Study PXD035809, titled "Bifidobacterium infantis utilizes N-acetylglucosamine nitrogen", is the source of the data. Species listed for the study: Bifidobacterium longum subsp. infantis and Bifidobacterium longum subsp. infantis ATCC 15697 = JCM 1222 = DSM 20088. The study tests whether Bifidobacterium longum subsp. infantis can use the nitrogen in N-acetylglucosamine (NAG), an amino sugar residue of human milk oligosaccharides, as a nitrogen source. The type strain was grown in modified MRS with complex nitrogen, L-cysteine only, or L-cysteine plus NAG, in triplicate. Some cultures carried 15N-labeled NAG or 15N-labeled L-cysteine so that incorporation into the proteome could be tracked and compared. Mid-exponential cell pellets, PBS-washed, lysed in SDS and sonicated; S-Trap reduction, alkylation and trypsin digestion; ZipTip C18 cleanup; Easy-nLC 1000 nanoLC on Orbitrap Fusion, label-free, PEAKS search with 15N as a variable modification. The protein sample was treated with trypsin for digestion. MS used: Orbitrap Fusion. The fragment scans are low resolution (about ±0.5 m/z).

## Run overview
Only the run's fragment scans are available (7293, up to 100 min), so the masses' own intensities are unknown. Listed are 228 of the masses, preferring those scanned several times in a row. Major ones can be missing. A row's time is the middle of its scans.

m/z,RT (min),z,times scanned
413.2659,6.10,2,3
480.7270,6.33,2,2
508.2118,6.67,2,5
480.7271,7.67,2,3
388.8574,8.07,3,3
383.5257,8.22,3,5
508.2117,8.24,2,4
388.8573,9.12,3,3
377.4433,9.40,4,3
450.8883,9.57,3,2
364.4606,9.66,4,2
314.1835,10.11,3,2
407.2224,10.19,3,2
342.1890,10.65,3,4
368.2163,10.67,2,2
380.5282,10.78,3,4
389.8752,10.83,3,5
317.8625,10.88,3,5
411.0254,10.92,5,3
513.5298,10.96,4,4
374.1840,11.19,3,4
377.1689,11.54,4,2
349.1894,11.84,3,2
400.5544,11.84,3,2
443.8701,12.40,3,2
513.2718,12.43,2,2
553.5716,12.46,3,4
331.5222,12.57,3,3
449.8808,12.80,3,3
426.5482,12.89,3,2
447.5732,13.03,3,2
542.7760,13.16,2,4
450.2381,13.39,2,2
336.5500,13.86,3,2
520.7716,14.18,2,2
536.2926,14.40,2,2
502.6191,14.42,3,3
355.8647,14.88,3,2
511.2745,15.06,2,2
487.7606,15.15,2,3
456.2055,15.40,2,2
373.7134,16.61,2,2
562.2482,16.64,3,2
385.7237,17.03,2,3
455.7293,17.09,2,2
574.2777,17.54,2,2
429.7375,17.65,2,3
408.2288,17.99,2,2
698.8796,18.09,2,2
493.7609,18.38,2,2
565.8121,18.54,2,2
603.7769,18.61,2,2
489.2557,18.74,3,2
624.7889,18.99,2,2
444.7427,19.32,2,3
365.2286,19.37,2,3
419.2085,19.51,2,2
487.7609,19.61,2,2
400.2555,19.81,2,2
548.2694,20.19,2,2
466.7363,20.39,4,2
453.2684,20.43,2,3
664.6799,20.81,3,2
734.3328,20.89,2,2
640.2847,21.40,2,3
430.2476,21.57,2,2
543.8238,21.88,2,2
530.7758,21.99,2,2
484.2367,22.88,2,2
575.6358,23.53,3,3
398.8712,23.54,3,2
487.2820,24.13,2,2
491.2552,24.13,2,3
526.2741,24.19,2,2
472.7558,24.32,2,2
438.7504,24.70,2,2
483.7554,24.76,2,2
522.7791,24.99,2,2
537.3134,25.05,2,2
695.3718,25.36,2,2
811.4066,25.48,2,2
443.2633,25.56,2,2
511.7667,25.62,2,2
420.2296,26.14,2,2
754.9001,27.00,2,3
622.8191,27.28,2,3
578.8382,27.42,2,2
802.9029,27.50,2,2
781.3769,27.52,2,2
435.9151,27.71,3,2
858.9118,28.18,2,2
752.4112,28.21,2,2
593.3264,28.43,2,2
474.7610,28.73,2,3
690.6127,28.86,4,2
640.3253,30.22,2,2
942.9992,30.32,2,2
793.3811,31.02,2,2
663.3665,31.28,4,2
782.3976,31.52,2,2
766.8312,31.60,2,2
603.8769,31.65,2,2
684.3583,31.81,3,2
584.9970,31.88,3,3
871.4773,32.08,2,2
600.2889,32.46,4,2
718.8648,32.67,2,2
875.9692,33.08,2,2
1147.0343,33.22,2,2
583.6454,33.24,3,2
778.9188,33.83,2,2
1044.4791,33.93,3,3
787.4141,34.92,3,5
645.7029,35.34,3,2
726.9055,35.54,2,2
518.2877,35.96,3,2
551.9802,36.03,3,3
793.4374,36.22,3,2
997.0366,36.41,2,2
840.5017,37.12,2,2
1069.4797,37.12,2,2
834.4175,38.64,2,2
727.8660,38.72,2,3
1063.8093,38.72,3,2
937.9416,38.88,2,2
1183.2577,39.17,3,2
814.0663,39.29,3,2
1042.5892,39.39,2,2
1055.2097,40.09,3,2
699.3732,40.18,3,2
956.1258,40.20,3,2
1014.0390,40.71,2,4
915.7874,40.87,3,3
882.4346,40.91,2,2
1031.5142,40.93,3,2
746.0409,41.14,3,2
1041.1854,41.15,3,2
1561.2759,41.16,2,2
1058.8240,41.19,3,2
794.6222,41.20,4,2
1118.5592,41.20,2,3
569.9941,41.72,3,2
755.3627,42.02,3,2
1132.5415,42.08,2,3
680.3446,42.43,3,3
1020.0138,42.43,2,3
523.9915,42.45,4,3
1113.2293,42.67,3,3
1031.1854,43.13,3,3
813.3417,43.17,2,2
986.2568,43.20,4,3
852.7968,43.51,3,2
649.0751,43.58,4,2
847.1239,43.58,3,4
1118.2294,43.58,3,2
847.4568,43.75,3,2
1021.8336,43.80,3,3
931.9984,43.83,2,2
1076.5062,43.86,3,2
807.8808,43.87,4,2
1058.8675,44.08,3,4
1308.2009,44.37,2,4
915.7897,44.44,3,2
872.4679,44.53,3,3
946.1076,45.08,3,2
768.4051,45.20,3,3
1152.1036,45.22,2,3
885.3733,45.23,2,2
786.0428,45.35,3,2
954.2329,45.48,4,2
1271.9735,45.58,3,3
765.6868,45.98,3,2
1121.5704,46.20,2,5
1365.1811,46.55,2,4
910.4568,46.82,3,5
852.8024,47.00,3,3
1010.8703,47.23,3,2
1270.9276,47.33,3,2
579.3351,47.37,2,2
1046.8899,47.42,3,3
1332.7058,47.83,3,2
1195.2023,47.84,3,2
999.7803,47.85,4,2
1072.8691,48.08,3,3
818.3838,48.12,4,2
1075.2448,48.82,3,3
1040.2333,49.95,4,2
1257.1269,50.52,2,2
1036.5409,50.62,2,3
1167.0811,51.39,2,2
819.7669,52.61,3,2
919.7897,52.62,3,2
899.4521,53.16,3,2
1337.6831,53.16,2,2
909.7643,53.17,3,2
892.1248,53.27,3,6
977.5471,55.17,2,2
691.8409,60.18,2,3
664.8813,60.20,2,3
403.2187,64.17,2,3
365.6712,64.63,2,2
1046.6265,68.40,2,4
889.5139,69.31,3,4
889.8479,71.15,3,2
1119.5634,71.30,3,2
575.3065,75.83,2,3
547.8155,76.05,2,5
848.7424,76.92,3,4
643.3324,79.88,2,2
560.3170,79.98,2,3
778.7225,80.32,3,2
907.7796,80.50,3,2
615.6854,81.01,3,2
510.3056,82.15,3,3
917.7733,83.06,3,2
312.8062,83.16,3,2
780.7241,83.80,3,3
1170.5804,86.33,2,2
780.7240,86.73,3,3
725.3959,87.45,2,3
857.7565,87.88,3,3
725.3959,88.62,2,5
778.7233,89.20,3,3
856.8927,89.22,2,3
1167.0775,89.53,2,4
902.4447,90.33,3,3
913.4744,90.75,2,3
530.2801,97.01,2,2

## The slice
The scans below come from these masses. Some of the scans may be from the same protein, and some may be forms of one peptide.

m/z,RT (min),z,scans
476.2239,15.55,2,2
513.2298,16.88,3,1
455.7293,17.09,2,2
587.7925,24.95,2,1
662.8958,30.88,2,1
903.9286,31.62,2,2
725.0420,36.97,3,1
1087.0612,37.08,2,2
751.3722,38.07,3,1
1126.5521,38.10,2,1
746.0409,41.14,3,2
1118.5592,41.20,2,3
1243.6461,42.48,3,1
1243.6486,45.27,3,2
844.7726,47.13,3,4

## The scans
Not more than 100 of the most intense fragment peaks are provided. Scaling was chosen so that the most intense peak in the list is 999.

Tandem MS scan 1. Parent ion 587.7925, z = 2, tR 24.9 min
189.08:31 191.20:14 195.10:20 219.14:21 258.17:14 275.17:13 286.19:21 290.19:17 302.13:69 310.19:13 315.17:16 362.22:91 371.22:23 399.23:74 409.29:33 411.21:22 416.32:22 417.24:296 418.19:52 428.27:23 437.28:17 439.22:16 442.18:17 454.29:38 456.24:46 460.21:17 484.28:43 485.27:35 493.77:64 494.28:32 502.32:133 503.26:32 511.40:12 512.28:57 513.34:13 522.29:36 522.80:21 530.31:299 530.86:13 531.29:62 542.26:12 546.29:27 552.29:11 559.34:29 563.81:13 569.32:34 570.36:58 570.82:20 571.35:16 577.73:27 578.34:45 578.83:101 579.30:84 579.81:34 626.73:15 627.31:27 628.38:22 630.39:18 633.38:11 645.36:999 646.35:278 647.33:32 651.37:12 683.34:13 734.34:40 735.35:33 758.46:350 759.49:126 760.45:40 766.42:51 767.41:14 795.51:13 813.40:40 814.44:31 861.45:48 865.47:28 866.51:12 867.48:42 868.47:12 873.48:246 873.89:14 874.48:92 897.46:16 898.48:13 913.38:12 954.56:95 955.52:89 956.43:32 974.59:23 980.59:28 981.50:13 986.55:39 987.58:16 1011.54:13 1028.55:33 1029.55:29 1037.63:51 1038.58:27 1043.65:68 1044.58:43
Possible sequences:
* MGLDIGPESQK (99%)
Annotation: 362.22 = y(3), 645.36 = y(6), 758.46 = y(7), 873.48 = y(8), 986.55 = y(9), 493.77 = y(9)^2, 1043.65 = y(10), 522.29 = y(10)^2, 189.08 = b(2), 302.13 = b(3), 417.24 = b(4), 530.31 = b(5), 813.40 = b(8), 1028.55 = b(10), 570.36 = y(5)-18, 627.31 = y(6)-18, 399.23 = b(4)-18, 512.28 = b(5)-18, 569.32 = b(6)-18, 502.32 = a(5), 559.34 = a(6), 578.83 = p-18^2, 418.19 = b(4) M+1, 513.34 = b(5)-18 M+1, 646.35 = y(6) M+1, 759.49 = y(7) M+1, 987.58 = y(9) M+1, 1044.58 = y(10) M+1

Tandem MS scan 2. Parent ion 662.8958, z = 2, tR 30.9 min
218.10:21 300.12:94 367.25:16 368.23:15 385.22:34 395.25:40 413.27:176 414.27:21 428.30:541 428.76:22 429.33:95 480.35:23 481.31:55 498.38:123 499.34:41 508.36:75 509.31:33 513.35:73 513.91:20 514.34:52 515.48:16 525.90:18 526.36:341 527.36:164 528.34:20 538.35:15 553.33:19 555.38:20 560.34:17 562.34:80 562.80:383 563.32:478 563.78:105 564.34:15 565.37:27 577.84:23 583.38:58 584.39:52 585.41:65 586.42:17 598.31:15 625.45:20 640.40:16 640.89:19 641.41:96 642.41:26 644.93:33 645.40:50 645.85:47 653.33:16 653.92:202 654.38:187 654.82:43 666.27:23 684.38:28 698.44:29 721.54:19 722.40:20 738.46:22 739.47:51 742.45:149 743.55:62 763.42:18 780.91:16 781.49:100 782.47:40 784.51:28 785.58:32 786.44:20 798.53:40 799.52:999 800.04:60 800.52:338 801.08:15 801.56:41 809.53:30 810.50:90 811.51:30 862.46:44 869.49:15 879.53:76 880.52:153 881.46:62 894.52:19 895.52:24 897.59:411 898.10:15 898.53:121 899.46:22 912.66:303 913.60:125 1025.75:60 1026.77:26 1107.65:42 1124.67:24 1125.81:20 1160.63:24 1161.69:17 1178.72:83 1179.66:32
Possible sequences:
* LGELLGTNVPLAK (99%)
Annotation: 218.10 = y(2), 428.30 = y(4), 527.36 = y(5), 641.41 = y(6), 742.45 = y(7), 799.52 = y(8), 912.66 = y(9), 1025.75 = y(10), 513.35 = y(10)^2, 577.84 = y(11)^2, 300.12 = b(3), 413.27 = b(4), 526.36 = b(5), 583.38 = b(6), 684.38 = b(7), 798.53 = b(8), 897.59 = b(9), 1107.65 = b(11), 1178.72 = b(12), 895.52 = y(9)-17, 395.25 = b(4)-18, 508.36 = b(5)-18, 565.37 = b(6)-18, 879.53 = b(9)-18, 880.52 = b(9)-17, 1160.63 = b(12)-18, 385.22 = a(4), 498.38 = a(5), 555.38 = a(6), 781.49 = b(8)-17 or y(8)-18, 653.92 = p-18^2, 414.27 = b(4) M+1, 509.31 = b(5)-18 M+1, 528.34 = y(5) M+1, 642.41 = y(6) M+1, 743.55 = y(7) M+1, 881.46 = b(9)-17 M+1, 913.60 = y(9) M+1, 1026.77 = y(10) M+1, 1179.66 = b(12) M+1

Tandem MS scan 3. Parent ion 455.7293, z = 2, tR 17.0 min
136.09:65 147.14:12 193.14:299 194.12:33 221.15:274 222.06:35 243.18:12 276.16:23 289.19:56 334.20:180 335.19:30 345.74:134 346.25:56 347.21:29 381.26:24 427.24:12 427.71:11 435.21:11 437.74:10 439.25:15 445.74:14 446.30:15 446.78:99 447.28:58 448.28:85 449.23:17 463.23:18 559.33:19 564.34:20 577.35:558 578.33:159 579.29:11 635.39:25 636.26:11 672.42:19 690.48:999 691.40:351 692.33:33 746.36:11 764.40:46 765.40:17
Possible sequences:
* GYIETAEK (99%)
Annotation: 147.14 = y(1), 276.16 = y(2), 347.21 = y(3), 448.28 = y(4), 577.35 = y(5), 289.19 = y(5)^2, 690.48 = y(6), 345.74 = y(6)^2, 221.15 = b(2), 334.20 = b(3), 463.23 = b(4), 564.34 = b(5), 635.39 = b(6), 764.40 = b(7), 193.14 = a(2), 446.78 = p-18^2, 136.09 = immonium Y, 449.23 = y(4) M+1, 578.33 = y(5) M+1, 636.26 = b(6) M+1, 691.40 = y(6) M+1, 765.40 = b(7) M+1

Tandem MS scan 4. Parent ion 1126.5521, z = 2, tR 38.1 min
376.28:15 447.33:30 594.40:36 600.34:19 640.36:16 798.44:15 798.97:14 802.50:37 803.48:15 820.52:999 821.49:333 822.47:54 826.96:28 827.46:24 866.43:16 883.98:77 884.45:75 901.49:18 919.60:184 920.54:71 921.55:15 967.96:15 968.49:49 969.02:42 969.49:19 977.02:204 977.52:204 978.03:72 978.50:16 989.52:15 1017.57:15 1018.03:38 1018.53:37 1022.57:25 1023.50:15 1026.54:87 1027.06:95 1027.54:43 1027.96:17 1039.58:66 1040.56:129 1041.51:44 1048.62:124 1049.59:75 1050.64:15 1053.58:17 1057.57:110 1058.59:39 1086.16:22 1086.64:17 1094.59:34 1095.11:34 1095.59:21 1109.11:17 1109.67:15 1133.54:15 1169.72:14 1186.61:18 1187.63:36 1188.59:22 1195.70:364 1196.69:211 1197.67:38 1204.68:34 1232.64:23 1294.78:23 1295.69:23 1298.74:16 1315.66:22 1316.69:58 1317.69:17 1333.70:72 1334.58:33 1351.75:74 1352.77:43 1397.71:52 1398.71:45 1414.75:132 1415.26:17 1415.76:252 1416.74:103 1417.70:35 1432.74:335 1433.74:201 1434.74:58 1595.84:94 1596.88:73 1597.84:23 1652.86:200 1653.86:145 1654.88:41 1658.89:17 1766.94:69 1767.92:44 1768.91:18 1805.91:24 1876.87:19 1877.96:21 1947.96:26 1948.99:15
Possible sequences:
* TVVWNGPM[Oxidation]GVFEVPEFAAGTK (98%)
Annotation: 376.28 = y(4), 447.33 = y(5), 594.40 = y(6), 820.52 = y(8), 919.60 = y(9), 1048.62 = y(10), 1195.70 = y(11), 1294.78 = y(12), 1351.75 = y(13), 1595.84 = y(15), 1652.86 = y(16), 826.96 = y(16)^2, 1766.94 = y(17), 883.98 = y(17)^2, 977.02 = y(18)^2, 1026.54 = y(19)^2, 600.34 = b(5), 1057.57 = b(10), 1204.68 = b(11), 1432.74 = b(13), 1658.89 = b(15), 1805.91 = b(16), 1947.96 = b(18), 802.50 = y(8)-18, 640.36 = b(6)-17, 884.45 = b(8)-17, 1039.58 = b(10)-18, 1040.56 = b(10)-17, 1186.61 = b(11)-18, 1187.63 = b(11)-17, 1315.66 = b(12)-18, 1316.69 = b(12)-17, 1414.75 = b(13)-18, 1415.76 = b(13)-17, 821.49 = y(8) M+1, 920.54 = y(9) M+1, 1041.51 = b(10)-17 M+1, 1049.59 = y(10) M+1, 1058.59 = b(10) M+1, 1188.59 = b(11)-17 M+1, 1196.69 = y(11) M+1, 1295.69 = y(12) M+1, 1317.69 = b(12)-17 M+1, 1352.77 = y(13) M+1, 1416.74 = b(13)-17 M+1, 1433.74 = b(13) M+1, 1596.88 = y(15) M+1, 1653.86 = y(16) M+1, 1767.92 = y(17) M+1, 1948.99 = b(18) M+1

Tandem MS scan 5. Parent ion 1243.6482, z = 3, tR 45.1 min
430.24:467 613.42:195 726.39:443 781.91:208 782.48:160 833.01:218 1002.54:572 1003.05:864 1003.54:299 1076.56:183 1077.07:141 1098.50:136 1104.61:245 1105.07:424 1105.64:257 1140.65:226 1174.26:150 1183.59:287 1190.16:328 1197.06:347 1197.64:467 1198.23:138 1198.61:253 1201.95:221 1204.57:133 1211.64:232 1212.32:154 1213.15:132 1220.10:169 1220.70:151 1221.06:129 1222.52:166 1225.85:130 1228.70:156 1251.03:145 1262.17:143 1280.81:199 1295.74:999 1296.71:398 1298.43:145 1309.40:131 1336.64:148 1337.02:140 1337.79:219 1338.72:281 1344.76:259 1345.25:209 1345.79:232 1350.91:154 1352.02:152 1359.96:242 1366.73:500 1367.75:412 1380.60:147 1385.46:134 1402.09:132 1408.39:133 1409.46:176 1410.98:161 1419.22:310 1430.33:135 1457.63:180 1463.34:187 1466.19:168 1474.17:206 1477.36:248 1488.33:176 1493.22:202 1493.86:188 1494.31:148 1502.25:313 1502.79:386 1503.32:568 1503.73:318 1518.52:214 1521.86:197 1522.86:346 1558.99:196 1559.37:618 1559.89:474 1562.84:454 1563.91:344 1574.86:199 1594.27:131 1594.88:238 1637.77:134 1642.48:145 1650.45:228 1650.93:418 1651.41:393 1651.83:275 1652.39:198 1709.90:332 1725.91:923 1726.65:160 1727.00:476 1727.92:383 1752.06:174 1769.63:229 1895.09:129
Possible sequences:
* N[Deamidated]GVELVLPTDVVVNAGFPAGDTPVAPEVVAADAIPADK (90%)
Annotation: 430.24 = y(4), 1198.61 = y(12), 1295.74 = y(13), 1366.73 = y(14), 1562.84 = y(16), 781.91 = y(16)^2, 1002.54 = y(21)^2, 1104.61 = y(23)^2, 1197.06 = y(25)^2, 1502.25 = y(31)^2, 1558.99 = y(32)^2, 613.42 = b(6), 726.39 = b(7), 1521.86 = b(15), 1725.91 = b(17), 1650.45 = b(34)^2, 1336.64 = b(13) or y(28)-18^2, 1296.71 = y(13) M+1, 1367.75 = y(14) M+1, 1563.91 = y(16) M+1

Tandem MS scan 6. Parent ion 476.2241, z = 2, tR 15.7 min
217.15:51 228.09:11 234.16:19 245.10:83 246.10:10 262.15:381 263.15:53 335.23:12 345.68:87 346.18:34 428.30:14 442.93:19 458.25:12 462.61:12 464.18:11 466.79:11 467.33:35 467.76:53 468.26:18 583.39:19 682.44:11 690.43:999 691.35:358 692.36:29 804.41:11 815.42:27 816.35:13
Possible sequences:
* FNPEETSK (99%)
Annotation: 335.23 = y(3), 690.43 = y(6), 345.68 = y(6)^2, 262.15 = b(2), 217.15 = y(2)-17, 245.10 = b(2)-17, 467.33 = p-18^2, 691.35 = y(6) M+1

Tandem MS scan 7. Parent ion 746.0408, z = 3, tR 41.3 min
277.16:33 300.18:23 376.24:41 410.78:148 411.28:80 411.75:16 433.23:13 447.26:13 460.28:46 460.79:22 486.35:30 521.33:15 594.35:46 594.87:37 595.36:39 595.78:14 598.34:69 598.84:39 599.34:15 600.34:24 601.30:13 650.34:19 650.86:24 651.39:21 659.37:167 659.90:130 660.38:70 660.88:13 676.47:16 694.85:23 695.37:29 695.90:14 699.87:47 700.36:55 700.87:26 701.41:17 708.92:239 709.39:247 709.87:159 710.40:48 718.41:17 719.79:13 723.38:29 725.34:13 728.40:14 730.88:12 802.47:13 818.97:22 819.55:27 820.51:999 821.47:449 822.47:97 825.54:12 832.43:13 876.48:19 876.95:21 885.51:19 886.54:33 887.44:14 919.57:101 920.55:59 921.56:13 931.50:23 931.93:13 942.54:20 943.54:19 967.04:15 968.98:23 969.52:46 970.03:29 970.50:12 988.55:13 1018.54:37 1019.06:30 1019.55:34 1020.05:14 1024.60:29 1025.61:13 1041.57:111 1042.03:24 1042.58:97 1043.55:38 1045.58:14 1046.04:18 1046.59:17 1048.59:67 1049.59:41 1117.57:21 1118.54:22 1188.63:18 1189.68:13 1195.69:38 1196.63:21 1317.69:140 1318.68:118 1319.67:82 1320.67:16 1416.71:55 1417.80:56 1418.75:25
Relative to scan 4, the neutral mass is about 15.99 Da lighter. Shared peaks include scan 4's b(5), y(4), y(6), y(8), y(9), y(10) and y(11). Moved by the same mass, divided by the ion's charge: that scan's b(10) to 1041.57, b(11) to 1188.63, b(13) to 1416.71, y(16)^2 to 818.97, y(18)^2 to 968.98.
Possible sequences:
* TVVWNGPMGVFEVPEFAAGTK (99%)
Annotation: 376.24 = y(4), 594.35 = y(6), 723.38 = y(7), 820.51 = y(8), 410.78 = y(8)^2, 919.57 = y(9), 460.28 = y(9)^2, 1048.59 = y(10), 1195.69 = y(11), 598.34 = y(11)^2, 818.97 = y(16)^2, 968.98 = y(18)^2, 1018.54 = y(19)^2, 300.18 = b(3), 486.35 = b(4), 600.34 = b(5), 942.54 = b(9), 1041.57 = b(10), 1188.63 = b(11), 594.87 = b(11)^2, 1317.69 = b(12), 659.37 = b(12)^2, 1416.71 = b(13), 708.92 = b(13)^2, 699.87 = b(13)-18^2, 886.54 = b(16)-18^2, 601.30 = b(5) M+1, 821.47 = y(8) M+1, 920.55 = y(9) M+1, 1049.59 = y(10) M+1, 1189.68 = b(11) M+1, 1196.63 = y(11) M+1, 1318.68 = b(12) M+1, 1417.80 = b(13) M+1

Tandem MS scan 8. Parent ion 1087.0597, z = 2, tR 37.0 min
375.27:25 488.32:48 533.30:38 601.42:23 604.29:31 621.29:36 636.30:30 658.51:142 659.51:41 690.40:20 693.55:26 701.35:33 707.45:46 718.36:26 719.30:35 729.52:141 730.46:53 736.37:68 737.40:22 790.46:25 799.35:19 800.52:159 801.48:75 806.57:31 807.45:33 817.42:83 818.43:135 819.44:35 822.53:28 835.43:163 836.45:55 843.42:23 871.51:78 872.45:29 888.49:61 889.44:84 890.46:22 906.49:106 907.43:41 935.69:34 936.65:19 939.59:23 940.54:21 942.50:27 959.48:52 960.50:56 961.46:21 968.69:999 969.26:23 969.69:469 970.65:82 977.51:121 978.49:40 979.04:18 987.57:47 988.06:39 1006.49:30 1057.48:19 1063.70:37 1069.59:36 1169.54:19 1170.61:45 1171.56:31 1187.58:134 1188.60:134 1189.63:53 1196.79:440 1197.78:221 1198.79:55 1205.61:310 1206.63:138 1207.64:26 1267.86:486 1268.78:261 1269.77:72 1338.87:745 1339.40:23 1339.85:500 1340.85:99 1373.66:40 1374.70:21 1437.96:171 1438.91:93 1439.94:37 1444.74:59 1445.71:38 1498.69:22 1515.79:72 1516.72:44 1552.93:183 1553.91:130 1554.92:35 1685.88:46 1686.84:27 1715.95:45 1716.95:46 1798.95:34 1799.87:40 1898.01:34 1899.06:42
Possible sequences:
* AQGSNYDVAADLPAAAGLLVEK (99%)
Annotation: 375.27 = y(3), 488.32 = y(4), 601.42 = y(5), 658.51 = y(6), 729.52 = y(7), 800.52 = y(8), 871.51 = y(9), 968.69 = y(10), 1196.79 = y(12), 1267.86 = y(13), 1338.87 = y(14), 1437.96 = y(15), 1552.93 = y(16), 1715.95 = y(17), 987.57 = y(20)^2, 621.29 = b(6), 736.37 = b(7), 835.43 = b(8), 906.49 = b(9), 977.51 = b(10), 1205.61 = b(12), 1373.66 = b(14), 1444.74 = b(15), 1515.79 = b(16), 1685.88 = b(18), 1798.95 = b(19), 1898.01 = b(20), 1063.70 = y(11)-18, 604.29 = b(6)-17, 718.36 = b(7)-18, 719.30 = b(7)-17, 817.42 = b(8)-18, 818.43 = b(8)-17, 888.49 = b(9)-18, 889.44 = b(9)-17, 959.48 = b(10)-18, 960.50 = b(10)-17, 1187.58 = b(12)-18, 1498.69 = b(16)-17, 807.45 = a(8), 659.51 = y(6) M+1, 730.46 = y(7) M+1, 737.40 = b(7) M+1, 801.48 = y(8) M+1, 819.44 = b(8)-17 M+1, 836.45 = b(8) M+1, 872.45 = y(9) M+1, 890.46 = b(9)-17 M+1, 907.43 = b(9) M+1, 961.46 = b(10)-17 M+1, 978.49 = b(10) M+1, 1197.78 = y(12) M+1, 1206.63 = b(12) M+1, 1268.78 = y(13) M+1, 1374.70 = b(14) M+1, 1438.91 = y(15) M+1, 1445.71 = b(15) M+1, 1516.72 = b(16) M+1, 1553.91 = y(16) M+1, 1686.84 = b(18) M+1, 1716.95 = y(17) M+1, 1799.87 = b(19) M+1

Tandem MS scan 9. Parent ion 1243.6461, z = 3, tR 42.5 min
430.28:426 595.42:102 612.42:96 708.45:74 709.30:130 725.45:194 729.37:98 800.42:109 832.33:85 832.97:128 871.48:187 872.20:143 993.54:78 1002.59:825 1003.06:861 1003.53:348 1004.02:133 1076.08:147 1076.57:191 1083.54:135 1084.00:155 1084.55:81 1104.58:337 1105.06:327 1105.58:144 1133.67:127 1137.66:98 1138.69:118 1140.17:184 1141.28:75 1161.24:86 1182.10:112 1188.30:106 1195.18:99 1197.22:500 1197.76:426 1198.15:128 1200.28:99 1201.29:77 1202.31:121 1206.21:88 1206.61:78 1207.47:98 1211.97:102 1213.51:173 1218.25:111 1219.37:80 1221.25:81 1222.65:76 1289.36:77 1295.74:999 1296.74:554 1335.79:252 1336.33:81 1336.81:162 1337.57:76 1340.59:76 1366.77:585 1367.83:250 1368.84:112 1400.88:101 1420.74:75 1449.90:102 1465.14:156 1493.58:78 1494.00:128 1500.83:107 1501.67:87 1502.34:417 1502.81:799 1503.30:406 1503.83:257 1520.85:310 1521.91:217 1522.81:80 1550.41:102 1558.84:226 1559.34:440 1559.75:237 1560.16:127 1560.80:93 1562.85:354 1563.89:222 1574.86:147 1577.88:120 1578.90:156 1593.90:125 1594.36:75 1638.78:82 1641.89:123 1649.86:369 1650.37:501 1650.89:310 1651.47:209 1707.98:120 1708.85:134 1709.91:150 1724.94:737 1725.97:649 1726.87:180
Same precursor as scan 5, but 3 min earlier. A modification may sit on another residue here, which would move the fragments between the two sites. Shared peaks include that scan's b(34)^2, y(4), y(13), y(14), y(16), y(21)^2, y(23)^2 and y(32)^2.
Possible sequences:
* NGVELVLPTDVVVN[Deamidated]AGFPAGDTPVAPEVVAADAIPADK (75%)
* N[Deamidated]GVELVLPTDVVVNAGFPAGDTPVAPEVVAADAIPADK (5%)
The peaks do not settle the modification site.
Annotation (first sequence): 430.28 = y(4), 729.37 = y(7), 800.42 = y(8), 871.48 = y(9), 1295.74 = y(13), 1366.77 = y(14), 1562.85 = y(16), 1002.59 = y(21)^2, 1076.08 = y(22)^2, 1104.58 = y(23)^2, 1140.17 = y(24)^2, 1197.76 = y(25)^2, 1502.81 = y(31)^2, 1559.34 = y(32)^2, 612.42 = b(6), 725.45 = b(7), 1137.66 = b(11), 1335.79 = b(13), 1578.90 = b(16), 1084.00 = b(22)^2, 1182.10 = b(24)^2, 1500.83 = b(31)^2, 1593.90 = b(33)^2, 1650.37 = b(34)^2, 993.54 = y(21)-18^2, 708.45 = b(7)-17, 1707.98 = b(17)-18, 1420.74 = b(29)-18^2, 1367.83 = y(14) M+1, 1563.89 = y(16) M+1, 1708.85 = b(17)-18 M+1

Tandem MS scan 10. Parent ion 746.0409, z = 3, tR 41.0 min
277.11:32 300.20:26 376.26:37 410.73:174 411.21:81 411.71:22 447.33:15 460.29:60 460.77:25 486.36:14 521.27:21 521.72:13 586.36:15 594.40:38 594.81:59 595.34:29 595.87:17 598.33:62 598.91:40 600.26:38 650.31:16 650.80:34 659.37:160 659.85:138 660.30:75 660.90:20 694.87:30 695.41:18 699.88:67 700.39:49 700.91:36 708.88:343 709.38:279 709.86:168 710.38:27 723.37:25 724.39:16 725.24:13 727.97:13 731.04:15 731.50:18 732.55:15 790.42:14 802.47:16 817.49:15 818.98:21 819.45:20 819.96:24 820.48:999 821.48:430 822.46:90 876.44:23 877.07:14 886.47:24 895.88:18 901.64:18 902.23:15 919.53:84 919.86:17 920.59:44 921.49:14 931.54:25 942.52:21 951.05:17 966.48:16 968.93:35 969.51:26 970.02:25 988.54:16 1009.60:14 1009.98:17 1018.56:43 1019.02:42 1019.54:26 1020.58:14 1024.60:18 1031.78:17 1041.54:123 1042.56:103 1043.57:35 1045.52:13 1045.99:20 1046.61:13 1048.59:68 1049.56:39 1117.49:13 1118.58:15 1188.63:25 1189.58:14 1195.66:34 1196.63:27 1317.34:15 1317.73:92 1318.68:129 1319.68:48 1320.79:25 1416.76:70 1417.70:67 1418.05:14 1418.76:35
Same precursor as scan 7 and at about the same time. Shared peaks include that scan's y(9), y(9)^2, y(10), y(11), y(11)^2, y(16)^2, y(18)^2 and y(19)^2.
Possible sequences:
* TVVWNGPMGVFEVPEFAAGTK (99%)
Annotation: 376.26 = y(4), 594.40 = y(6), 723.37 = y(7), 820.48 = y(8), 410.73 = y(8)^2, 919.53 = y(9), 460.29 = y(9)^2, 1048.59 = y(10), 1195.66 = y(11), 598.33 = y(11)^2, 818.98 = y(16)^2, 968.93 = y(18)^2, 1018.56 = y(19)^2, 300.20 = b(3), 600.26 = b(5), 942.52 = b(9), 1041.54 = b(10), 521.27 = b(10)^2, 1188.63 = b(11), 594.81 = b(11)^2, 1317.73 = b(12), 659.37 = b(12)^2, 1416.76 = b(13), 708.88 = b(13)^2, 699.88 = b(13)-18^2, 886.47 = b(16)-18^2, 821.48 = y(8) M+1, 1042.56 = b(10) M+1, 1049.56 = y(10) M+1, 1189.58 = b(11) M+1, 1196.63 = y(11) M+1, 1417.70 = b(13) M+1

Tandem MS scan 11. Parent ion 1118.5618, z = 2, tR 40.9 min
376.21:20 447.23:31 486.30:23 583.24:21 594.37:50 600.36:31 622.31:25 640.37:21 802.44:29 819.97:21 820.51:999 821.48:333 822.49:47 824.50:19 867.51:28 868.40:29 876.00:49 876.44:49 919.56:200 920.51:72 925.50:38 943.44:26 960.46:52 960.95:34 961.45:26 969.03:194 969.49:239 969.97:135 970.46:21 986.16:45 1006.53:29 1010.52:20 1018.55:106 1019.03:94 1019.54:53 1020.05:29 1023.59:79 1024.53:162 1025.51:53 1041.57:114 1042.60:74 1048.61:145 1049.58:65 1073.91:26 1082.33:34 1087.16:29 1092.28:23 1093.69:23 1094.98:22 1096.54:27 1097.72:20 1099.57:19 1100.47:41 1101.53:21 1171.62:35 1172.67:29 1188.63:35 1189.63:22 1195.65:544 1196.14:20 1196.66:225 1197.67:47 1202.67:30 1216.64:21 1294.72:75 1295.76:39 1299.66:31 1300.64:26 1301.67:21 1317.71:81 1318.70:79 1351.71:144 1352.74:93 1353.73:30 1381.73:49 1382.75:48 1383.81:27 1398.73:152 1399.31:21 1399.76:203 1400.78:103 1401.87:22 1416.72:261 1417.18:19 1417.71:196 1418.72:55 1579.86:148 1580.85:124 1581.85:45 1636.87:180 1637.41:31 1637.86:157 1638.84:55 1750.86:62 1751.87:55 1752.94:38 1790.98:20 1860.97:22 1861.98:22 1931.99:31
Same neutral mass as scan 10, in a different charge state and at about the same time. Recurring here: that scan's y(4), y(6), y(8), y(9), y(10), y(11), y(18)^2 and y(19)^2.
Possible sequences:
* TVVWNGPMGVFEVPEFAAGTK (99%)
Annotation: 376.21 = y(4), 447.23 = y(5), 594.37 = y(6), 820.51 = y(8), 919.56 = y(9), 1048.61 = y(10), 1195.65 = y(11), 1294.72 = y(12), 1351.71 = y(13), 1579.86 = y(15), 1636.87 = y(16), 1750.86 = y(17), 876.00 = y(17)^2, 969.03 = y(18)^2, 1018.55 = y(19)^2, 486.30 = b(4), 600.36 = b(5), 1041.57 = b(10), 1188.63 = b(11), 1317.71 = b(12), 1416.72 = b(13), 1860.97 = b(17), 1931.99 = b(18), 802.44 = y(8)-18, 640.37 = b(6)-17, 867.51 = b(8)-18, 868.40 = b(8)-17, 925.50 = b(9)-17, 1023.59 = b(10)-18, 1024.53 = b(10)-17, 1171.62 = b(11)-17, 1299.66 = b(12)-18, 1398.73 = b(13)-18, 1399.76 = b(13)-17, 821.48 = y(8) M+1, 920.51 = y(9) M+1, 1025.51 = b(10)-17 M+1, 1042.60 = b(10) M+1, 1049.58 = y(10) M+1, 1172.67 = b(11)-17 M+1, 1189.63 = b(11) M+1, 1295.76 = y(12) M+1, 1318.70 = b(12) M+1, 1352.74 = y(13) M+1, 1400.78 = b(13)-17 M+1, 1580.85 = y(15) M+1, 1751.87 = y(17) M+1, 1861.98 = b(17) M+1

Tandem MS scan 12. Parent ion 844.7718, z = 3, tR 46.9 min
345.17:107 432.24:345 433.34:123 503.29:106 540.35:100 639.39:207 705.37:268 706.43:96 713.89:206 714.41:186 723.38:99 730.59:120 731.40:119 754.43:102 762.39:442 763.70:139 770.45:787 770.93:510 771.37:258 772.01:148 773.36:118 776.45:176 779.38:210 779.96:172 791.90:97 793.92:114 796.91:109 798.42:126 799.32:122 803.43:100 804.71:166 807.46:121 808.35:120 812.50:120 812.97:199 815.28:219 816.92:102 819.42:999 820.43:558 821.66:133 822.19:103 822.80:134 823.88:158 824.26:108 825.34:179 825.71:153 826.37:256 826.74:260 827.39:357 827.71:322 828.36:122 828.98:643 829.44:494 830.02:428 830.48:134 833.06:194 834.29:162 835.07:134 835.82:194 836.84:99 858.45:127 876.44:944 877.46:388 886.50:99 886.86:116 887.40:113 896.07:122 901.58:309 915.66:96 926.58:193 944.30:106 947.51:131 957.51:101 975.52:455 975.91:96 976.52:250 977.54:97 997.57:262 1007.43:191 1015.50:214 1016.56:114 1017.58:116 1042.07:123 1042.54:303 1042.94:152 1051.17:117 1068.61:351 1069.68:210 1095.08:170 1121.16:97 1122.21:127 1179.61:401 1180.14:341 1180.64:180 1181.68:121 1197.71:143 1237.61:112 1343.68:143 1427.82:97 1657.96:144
Possible sequences:
* AVAQGLVDATAAGAFTIVGGGDSASAVR (99%)
Annotation: 345.17 = y(3), 432.24 = y(4), 503.29 = y(5), 705.37 = y(7), 762.39 = y(8), 819.42 = y(9), 876.44 = y(10), 975.52 = y(11), 947.51 = y(21)^2, 540.35 = b(6), 639.39 = b(7), 754.43 = b(8), 926.58 = b(10), 997.57 = b(11), 1068.61 = b(12), 1343.68 = b(15), 779.38 = b(17)^2, 828.98 = b(18)^2, 1015.50 = b(23)^2, 1051.17 = b(24)^2, 1179.61 = b(27)^2, 858.45 = y(10)-18, 957.51 = y(11)-18, 807.46 = b(9)-18, 713.89 = b(16)-18^2, 770.45 = b(17)-18^2, 1042.07 = b(24)-18^2, 433.34 = y(4) M+1, 706.43 = y(7) M+1, 820.43 = y(9) M+1, 877.46 = y(10) M+1, 1069.68 = b(12) M+1

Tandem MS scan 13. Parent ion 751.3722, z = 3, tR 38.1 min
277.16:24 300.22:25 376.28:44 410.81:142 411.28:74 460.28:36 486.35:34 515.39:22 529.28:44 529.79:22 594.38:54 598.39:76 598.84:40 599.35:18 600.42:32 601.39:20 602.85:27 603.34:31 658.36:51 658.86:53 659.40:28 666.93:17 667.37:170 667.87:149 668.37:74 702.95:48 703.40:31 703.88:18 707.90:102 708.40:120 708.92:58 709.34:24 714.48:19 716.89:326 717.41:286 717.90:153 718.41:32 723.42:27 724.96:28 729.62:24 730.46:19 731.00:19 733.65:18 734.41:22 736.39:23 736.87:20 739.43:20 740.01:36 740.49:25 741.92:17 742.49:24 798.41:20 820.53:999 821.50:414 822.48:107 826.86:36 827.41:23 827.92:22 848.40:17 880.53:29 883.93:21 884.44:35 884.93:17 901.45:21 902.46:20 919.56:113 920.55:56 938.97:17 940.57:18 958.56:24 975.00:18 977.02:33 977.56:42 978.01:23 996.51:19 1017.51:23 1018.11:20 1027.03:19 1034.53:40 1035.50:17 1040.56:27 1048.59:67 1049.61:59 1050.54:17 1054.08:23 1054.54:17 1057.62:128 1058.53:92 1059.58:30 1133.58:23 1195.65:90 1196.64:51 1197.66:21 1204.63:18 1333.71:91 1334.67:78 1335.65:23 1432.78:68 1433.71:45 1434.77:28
Same neutral mass as scan 4, in a different charge state and at about the same time. Recurring here: scan 4's b(13), y(4), y(6), y(8), y(9), y(10), y(11) and y(18)^2.
Possible sequences:
* TVVWNGPM[Oxidation]GVFEVPEFAAGTK (98%)
Annotation: 376.28 = y(4), 594.38 = y(6), 723.42 = y(7), 820.53 = y(8), 410.81 = y(8)^2, 919.56 = y(9), 460.28 = y(9)^2, 1048.59 = y(10), 1195.65 = y(11), 598.39 = y(11)^2, 977.02 = y(18)^2, 300.22 = b(3), 486.35 = b(4), 600.42 = b(5), 901.45 = b(8), 958.56 = b(9), 1057.62 = b(10), 1204.63 = b(11), 602.85 = b(11)^2, 1333.71 = b(12), 1432.78 = b(13), 716.89 = b(13)^2, 1040.56 = b(10)-17, 707.90 = b(13)-18^2, 667.37 = b(12)^2 or y(13)-18^2, 821.50 = y(8) M+1, 920.55 = y(9) M+1, 1058.53 = b(10) M+1, 1196.64 = y(11) M+1, 1334.67 = b(12) M+1, 1433.71 = b(13) M+1

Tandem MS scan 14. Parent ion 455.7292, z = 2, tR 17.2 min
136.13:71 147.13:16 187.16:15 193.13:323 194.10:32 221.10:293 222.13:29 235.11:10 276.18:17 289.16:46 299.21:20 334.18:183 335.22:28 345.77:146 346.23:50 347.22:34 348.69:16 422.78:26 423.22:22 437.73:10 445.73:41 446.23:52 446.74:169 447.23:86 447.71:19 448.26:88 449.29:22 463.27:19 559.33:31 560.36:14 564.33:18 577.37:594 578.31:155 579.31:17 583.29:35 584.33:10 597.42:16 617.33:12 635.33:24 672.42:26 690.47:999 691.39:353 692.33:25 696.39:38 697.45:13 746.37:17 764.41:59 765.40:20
The same precursor as scan 3 and at about the same time. Shared peaks include scan 3's y(1), y(2), y(3), y(4), y(5), y(5)^2, y(6) and y(6)^2.
Possible sequences:
* GYIETAEK (99%)
Annotation: 147.13 = y(1), 276.18 = y(2), 347.22 = y(3), 448.26 = y(4), 577.37 = y(5), 289.16 = y(5)^2, 690.47 = y(6), 345.77 = y(6)^2, 221.10 = b(2), 334.18 = b(3), 463.27 = b(4), 564.33 = b(5), 635.33 = b(6), 764.41 = b(7), 559.33 = y(5)-18, 672.42 = y(6)-18, 193.13 = a(2), 446.74 = p-18^2, 136.13 = immonium Y, 449.29 = y(4) M+1, 578.31 = y(5) M+1, 691.39 = y(6) M+1, 765.40 = b(7) M+1

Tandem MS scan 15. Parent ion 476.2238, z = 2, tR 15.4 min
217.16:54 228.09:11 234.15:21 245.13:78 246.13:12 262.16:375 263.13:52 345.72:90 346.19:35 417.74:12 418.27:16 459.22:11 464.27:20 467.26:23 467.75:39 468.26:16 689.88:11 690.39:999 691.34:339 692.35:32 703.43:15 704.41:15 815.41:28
Same precursor as scan 6 and at about the same time. The peaks in common include that scan's b(2), y(6) and y(6)^2.
Possible sequences:
* FNPEETSK (90%)
Annotation: 464.27 = y(4), 690.39 = y(6), 345.72 = y(6)^2, 262.16 = b(2), 217.16 = y(2)-17, 245.13 = b(2)-17, 467.26 = p-18^2, 691.34 = y(6) M+1

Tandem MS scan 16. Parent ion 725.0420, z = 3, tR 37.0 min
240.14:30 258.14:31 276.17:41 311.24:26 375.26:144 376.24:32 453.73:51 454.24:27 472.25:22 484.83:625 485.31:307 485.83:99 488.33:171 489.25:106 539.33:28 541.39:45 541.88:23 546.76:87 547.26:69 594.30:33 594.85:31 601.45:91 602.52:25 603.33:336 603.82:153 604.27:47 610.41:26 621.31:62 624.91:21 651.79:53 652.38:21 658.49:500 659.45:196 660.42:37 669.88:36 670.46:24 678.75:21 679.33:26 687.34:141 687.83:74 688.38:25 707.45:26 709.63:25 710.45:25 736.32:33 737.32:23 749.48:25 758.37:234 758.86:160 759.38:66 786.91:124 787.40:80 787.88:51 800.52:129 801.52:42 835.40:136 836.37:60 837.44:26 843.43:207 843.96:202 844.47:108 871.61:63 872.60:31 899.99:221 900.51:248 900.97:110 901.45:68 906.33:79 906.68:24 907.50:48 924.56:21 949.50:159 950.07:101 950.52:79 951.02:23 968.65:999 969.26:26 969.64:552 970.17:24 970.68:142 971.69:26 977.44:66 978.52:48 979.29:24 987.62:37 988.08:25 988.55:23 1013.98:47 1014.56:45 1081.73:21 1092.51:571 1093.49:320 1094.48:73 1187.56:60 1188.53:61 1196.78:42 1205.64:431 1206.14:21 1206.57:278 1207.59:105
Same neutral mass as scan 8, at another charge and at about the same time. The peaks in common include scan 8's y(4), y(5), y(6), y(8), y(9), y(10), y(12) and y(20)^2.
Possible sequences:
* AQGSNYDVAADLPAAAGLLVEK (99%)
Annotation: 276.17 = y(2), 375.26 = y(3), 488.33 = y(4), 601.45 = y(5), 658.49 = y(6), 800.52 = y(8), 871.61 = y(9), 968.65 = y(10), 484.83 = y(10)^2, 1081.73 = y(11), 541.39 = y(11)^2, 1196.78 = y(12), 669.88 = y(14)^2, 987.62 = y(20)^2, 621.31 = b(6), 736.32 = b(7), 835.40 = b(8), 977.44 = b(10), 1092.51 = b(11), 546.76 = b(11)^2, 1205.64 = b(12), 687.34 = b(14)^2, 758.37 = b(16)^2, 786.91 = b(17)^2, 843.43 = b(18)^2, 899.99 = b(19)^2, 240.14 = b(3)-17, 1187.56 = b(12)-18, 603.33 = b(12)^2 or b(6)-18, 949.50 = b(20)^2 or a(10), 376.24 = y(3) M+1, 602.52 = y(5) M+1, 659.45 = y(6) M+1, 801.52 = y(8) M+1, 836.37 = b(8) M+1, 872.60 = y(9) M+1, 1093.49 = b(11) M+1

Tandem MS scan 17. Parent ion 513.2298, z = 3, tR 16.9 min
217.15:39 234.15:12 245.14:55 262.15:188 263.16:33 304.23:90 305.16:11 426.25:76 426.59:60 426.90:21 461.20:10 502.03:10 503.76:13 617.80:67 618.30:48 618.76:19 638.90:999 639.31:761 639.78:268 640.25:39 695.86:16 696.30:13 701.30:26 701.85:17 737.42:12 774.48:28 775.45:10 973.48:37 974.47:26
Possible sequences:
* FNPEETSKDADER (90%)
Annotation: 304.23 = y(2), 638.90 = y(11)^2, 426.25 = y(11)^3, 262.15 = b(2), 617.80 = b(11)^2, 701.30 = b(6)-17

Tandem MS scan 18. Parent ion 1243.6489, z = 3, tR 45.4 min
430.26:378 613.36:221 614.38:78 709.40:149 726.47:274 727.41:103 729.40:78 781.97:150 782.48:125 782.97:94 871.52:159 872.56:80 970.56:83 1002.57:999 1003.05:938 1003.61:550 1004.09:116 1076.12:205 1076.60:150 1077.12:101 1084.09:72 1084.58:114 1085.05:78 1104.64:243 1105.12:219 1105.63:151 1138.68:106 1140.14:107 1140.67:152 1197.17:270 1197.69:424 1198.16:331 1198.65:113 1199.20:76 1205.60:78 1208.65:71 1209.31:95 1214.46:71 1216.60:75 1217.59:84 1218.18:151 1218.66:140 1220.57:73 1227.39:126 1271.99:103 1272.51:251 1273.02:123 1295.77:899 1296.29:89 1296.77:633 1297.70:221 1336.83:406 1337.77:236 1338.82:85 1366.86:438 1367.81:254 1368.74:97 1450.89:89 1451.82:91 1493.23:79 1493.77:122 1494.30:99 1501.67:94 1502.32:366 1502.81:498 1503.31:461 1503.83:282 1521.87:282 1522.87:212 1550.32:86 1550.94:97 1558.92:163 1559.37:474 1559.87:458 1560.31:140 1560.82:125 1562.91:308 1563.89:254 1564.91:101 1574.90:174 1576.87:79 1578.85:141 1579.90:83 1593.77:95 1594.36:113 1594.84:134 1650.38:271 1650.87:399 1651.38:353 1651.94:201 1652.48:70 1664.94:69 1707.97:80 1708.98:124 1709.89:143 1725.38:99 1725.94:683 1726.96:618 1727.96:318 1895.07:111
Same precursor as scan 5 and at about the same time. Shared peaks include that scan's y(13), y(14), y(16), y(16)^2, y(21)^2, y(23)^2, y(25)^2 and y(31)^2.
Possible sequences:
* N[Deamidated]GVELVLPTDVVVNAGFPAGDTPVAPEVVAADAIPADK (85%)
Annotation: 430.26 = y(4), 729.40 = y(7), 871.52 = y(9), 970.56 = y(10), 1198.65 = y(12), 1295.77 = y(13), 1366.86 = y(14), 1562.91 = y(16), 781.97 = y(16)^2, 1002.57 = y(21)^2, 1076.12 = y(22)^2, 1104.64 = y(23)^2, 1140.14 = y(24)^2, 1197.17 = y(25)^2, 1296.29 = y(27)^2, 1502.32 = y(31)^2, 1664.94 = y(34)^2, 613.36 = b(6), 726.47 = b(7), 1138.68 = b(11), 1336.83 = b(13), 1450.89 = b(14), 1521.87 = b(15), 1578.85 = b(16), 1725.94 = b(17), 1084.09 = b(22)^2, 1217.59 = b(25)^2, 1593.77 = b(33)^2, 1650.38 = b(34)^2, 1493.23 = y(31)-18^2, 709.40 = b(7)-17, 1220.57 = b(12)-17, 1707.97 = b(17)-18, 1708.98 = b(17)-17, 1208.65 = b(25)-18^2, 1550.94 = a(16), 727.41 = b(7) M+1, 872.56 = y(9) M+1, 1337.77 = b(13) M+1, 1367.81 = y(14) M+1, 1451.82 = b(14) M+1, 1522.87 = b(15) M+1, 1563.89 = y(16) M+1, 1579.90 = b(16) M+1, 1709.89 = b(17)-17 M+1, 1726.96 = b(17) M+1

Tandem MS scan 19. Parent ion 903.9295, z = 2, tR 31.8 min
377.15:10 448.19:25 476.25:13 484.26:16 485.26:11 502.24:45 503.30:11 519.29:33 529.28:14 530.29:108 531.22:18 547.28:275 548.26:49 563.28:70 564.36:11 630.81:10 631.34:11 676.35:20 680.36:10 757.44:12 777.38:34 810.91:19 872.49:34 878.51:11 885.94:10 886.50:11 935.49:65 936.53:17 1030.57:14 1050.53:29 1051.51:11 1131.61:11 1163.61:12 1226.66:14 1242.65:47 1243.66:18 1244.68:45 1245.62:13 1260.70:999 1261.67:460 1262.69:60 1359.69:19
Possible sequences:
* ADFNVPLDGTTITDDGR (99%)
Annotation: 563.28 = y(5), 676.35 = y(6), 777.38 = y(7), 935.49 = y(9), 1050.53 = y(10), 1260.70 = y(12), 448.19 = b(4), 547.28 = b(5), 872.49 = b(8), 1030.57 = b(10), 1131.61 = b(11), 1244.68 = b(12), 1242.65 = y(12)-18, 530.29 = b(5)-17, 519.29 = a(5), 531.22 = b(5)-17 M+1, 548.26 = b(5) M+1, 564.36 = y(5) M+1, 936.53 = y(9) M+1, 1051.51 = y(10) M+1, 1245.62 = b(12) M+1, 1261.67 = y(12) M+1

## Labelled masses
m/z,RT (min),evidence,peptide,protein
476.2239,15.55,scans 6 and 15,FNPEETSK,pgk
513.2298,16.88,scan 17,FNPEETSKDADER,pgk
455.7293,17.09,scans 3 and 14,GYIETAEK,pgk
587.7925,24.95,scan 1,MGLDIGPESQK,pgk
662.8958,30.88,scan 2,LGELLGTNVPLAK,pgk
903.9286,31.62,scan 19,ADFNVPLDGTTITDDGR,pgk
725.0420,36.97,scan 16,AQGSNYDVAADLPAAAGLLVEK,pgk
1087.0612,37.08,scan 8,AQGSNYDVAADLPAAAGLLVEK,pgk
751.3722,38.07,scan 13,TVVWNGPM[Oxidation]GVFEVPEFAAGTK,pgk
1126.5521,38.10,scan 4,TVVWNGPM[Oxidation]GVFEVPEFAAGTK,pgk
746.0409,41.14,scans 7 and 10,TVVWNGPMGVFEVPEFAAGTK,pgk
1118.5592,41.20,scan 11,TVVWNGPMGVFEVPEFAAGTK,pgk
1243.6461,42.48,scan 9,NGVELVLPTDVVVN[Deamidated]AGFPAGDTPVAPEVVAADAIPADK (uncertain),"pgk, if the peptide is right"
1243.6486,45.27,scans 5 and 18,N[Deamidated]GVELVLPTDVVVNAGFPAGDTPVAPEVVAADAIPADK,pgk
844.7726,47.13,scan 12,AVAQGLVDATAAGAFTIVGGGDSASAVR,pgk

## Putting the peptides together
- Scans 1, 2, 3, 4, 5, 6, 7, 8, 10, 11, 12, 13, 14, 15, 16, 17, 18 and 19: 10 peptides of Phosphoglycerate kinase (pgk, B7GQU7). These scans cover residues 19-35, 79-91, 118-130, 155-176, 251-307 and 318-366 of its 401 residues. Scan 9 may belong here too.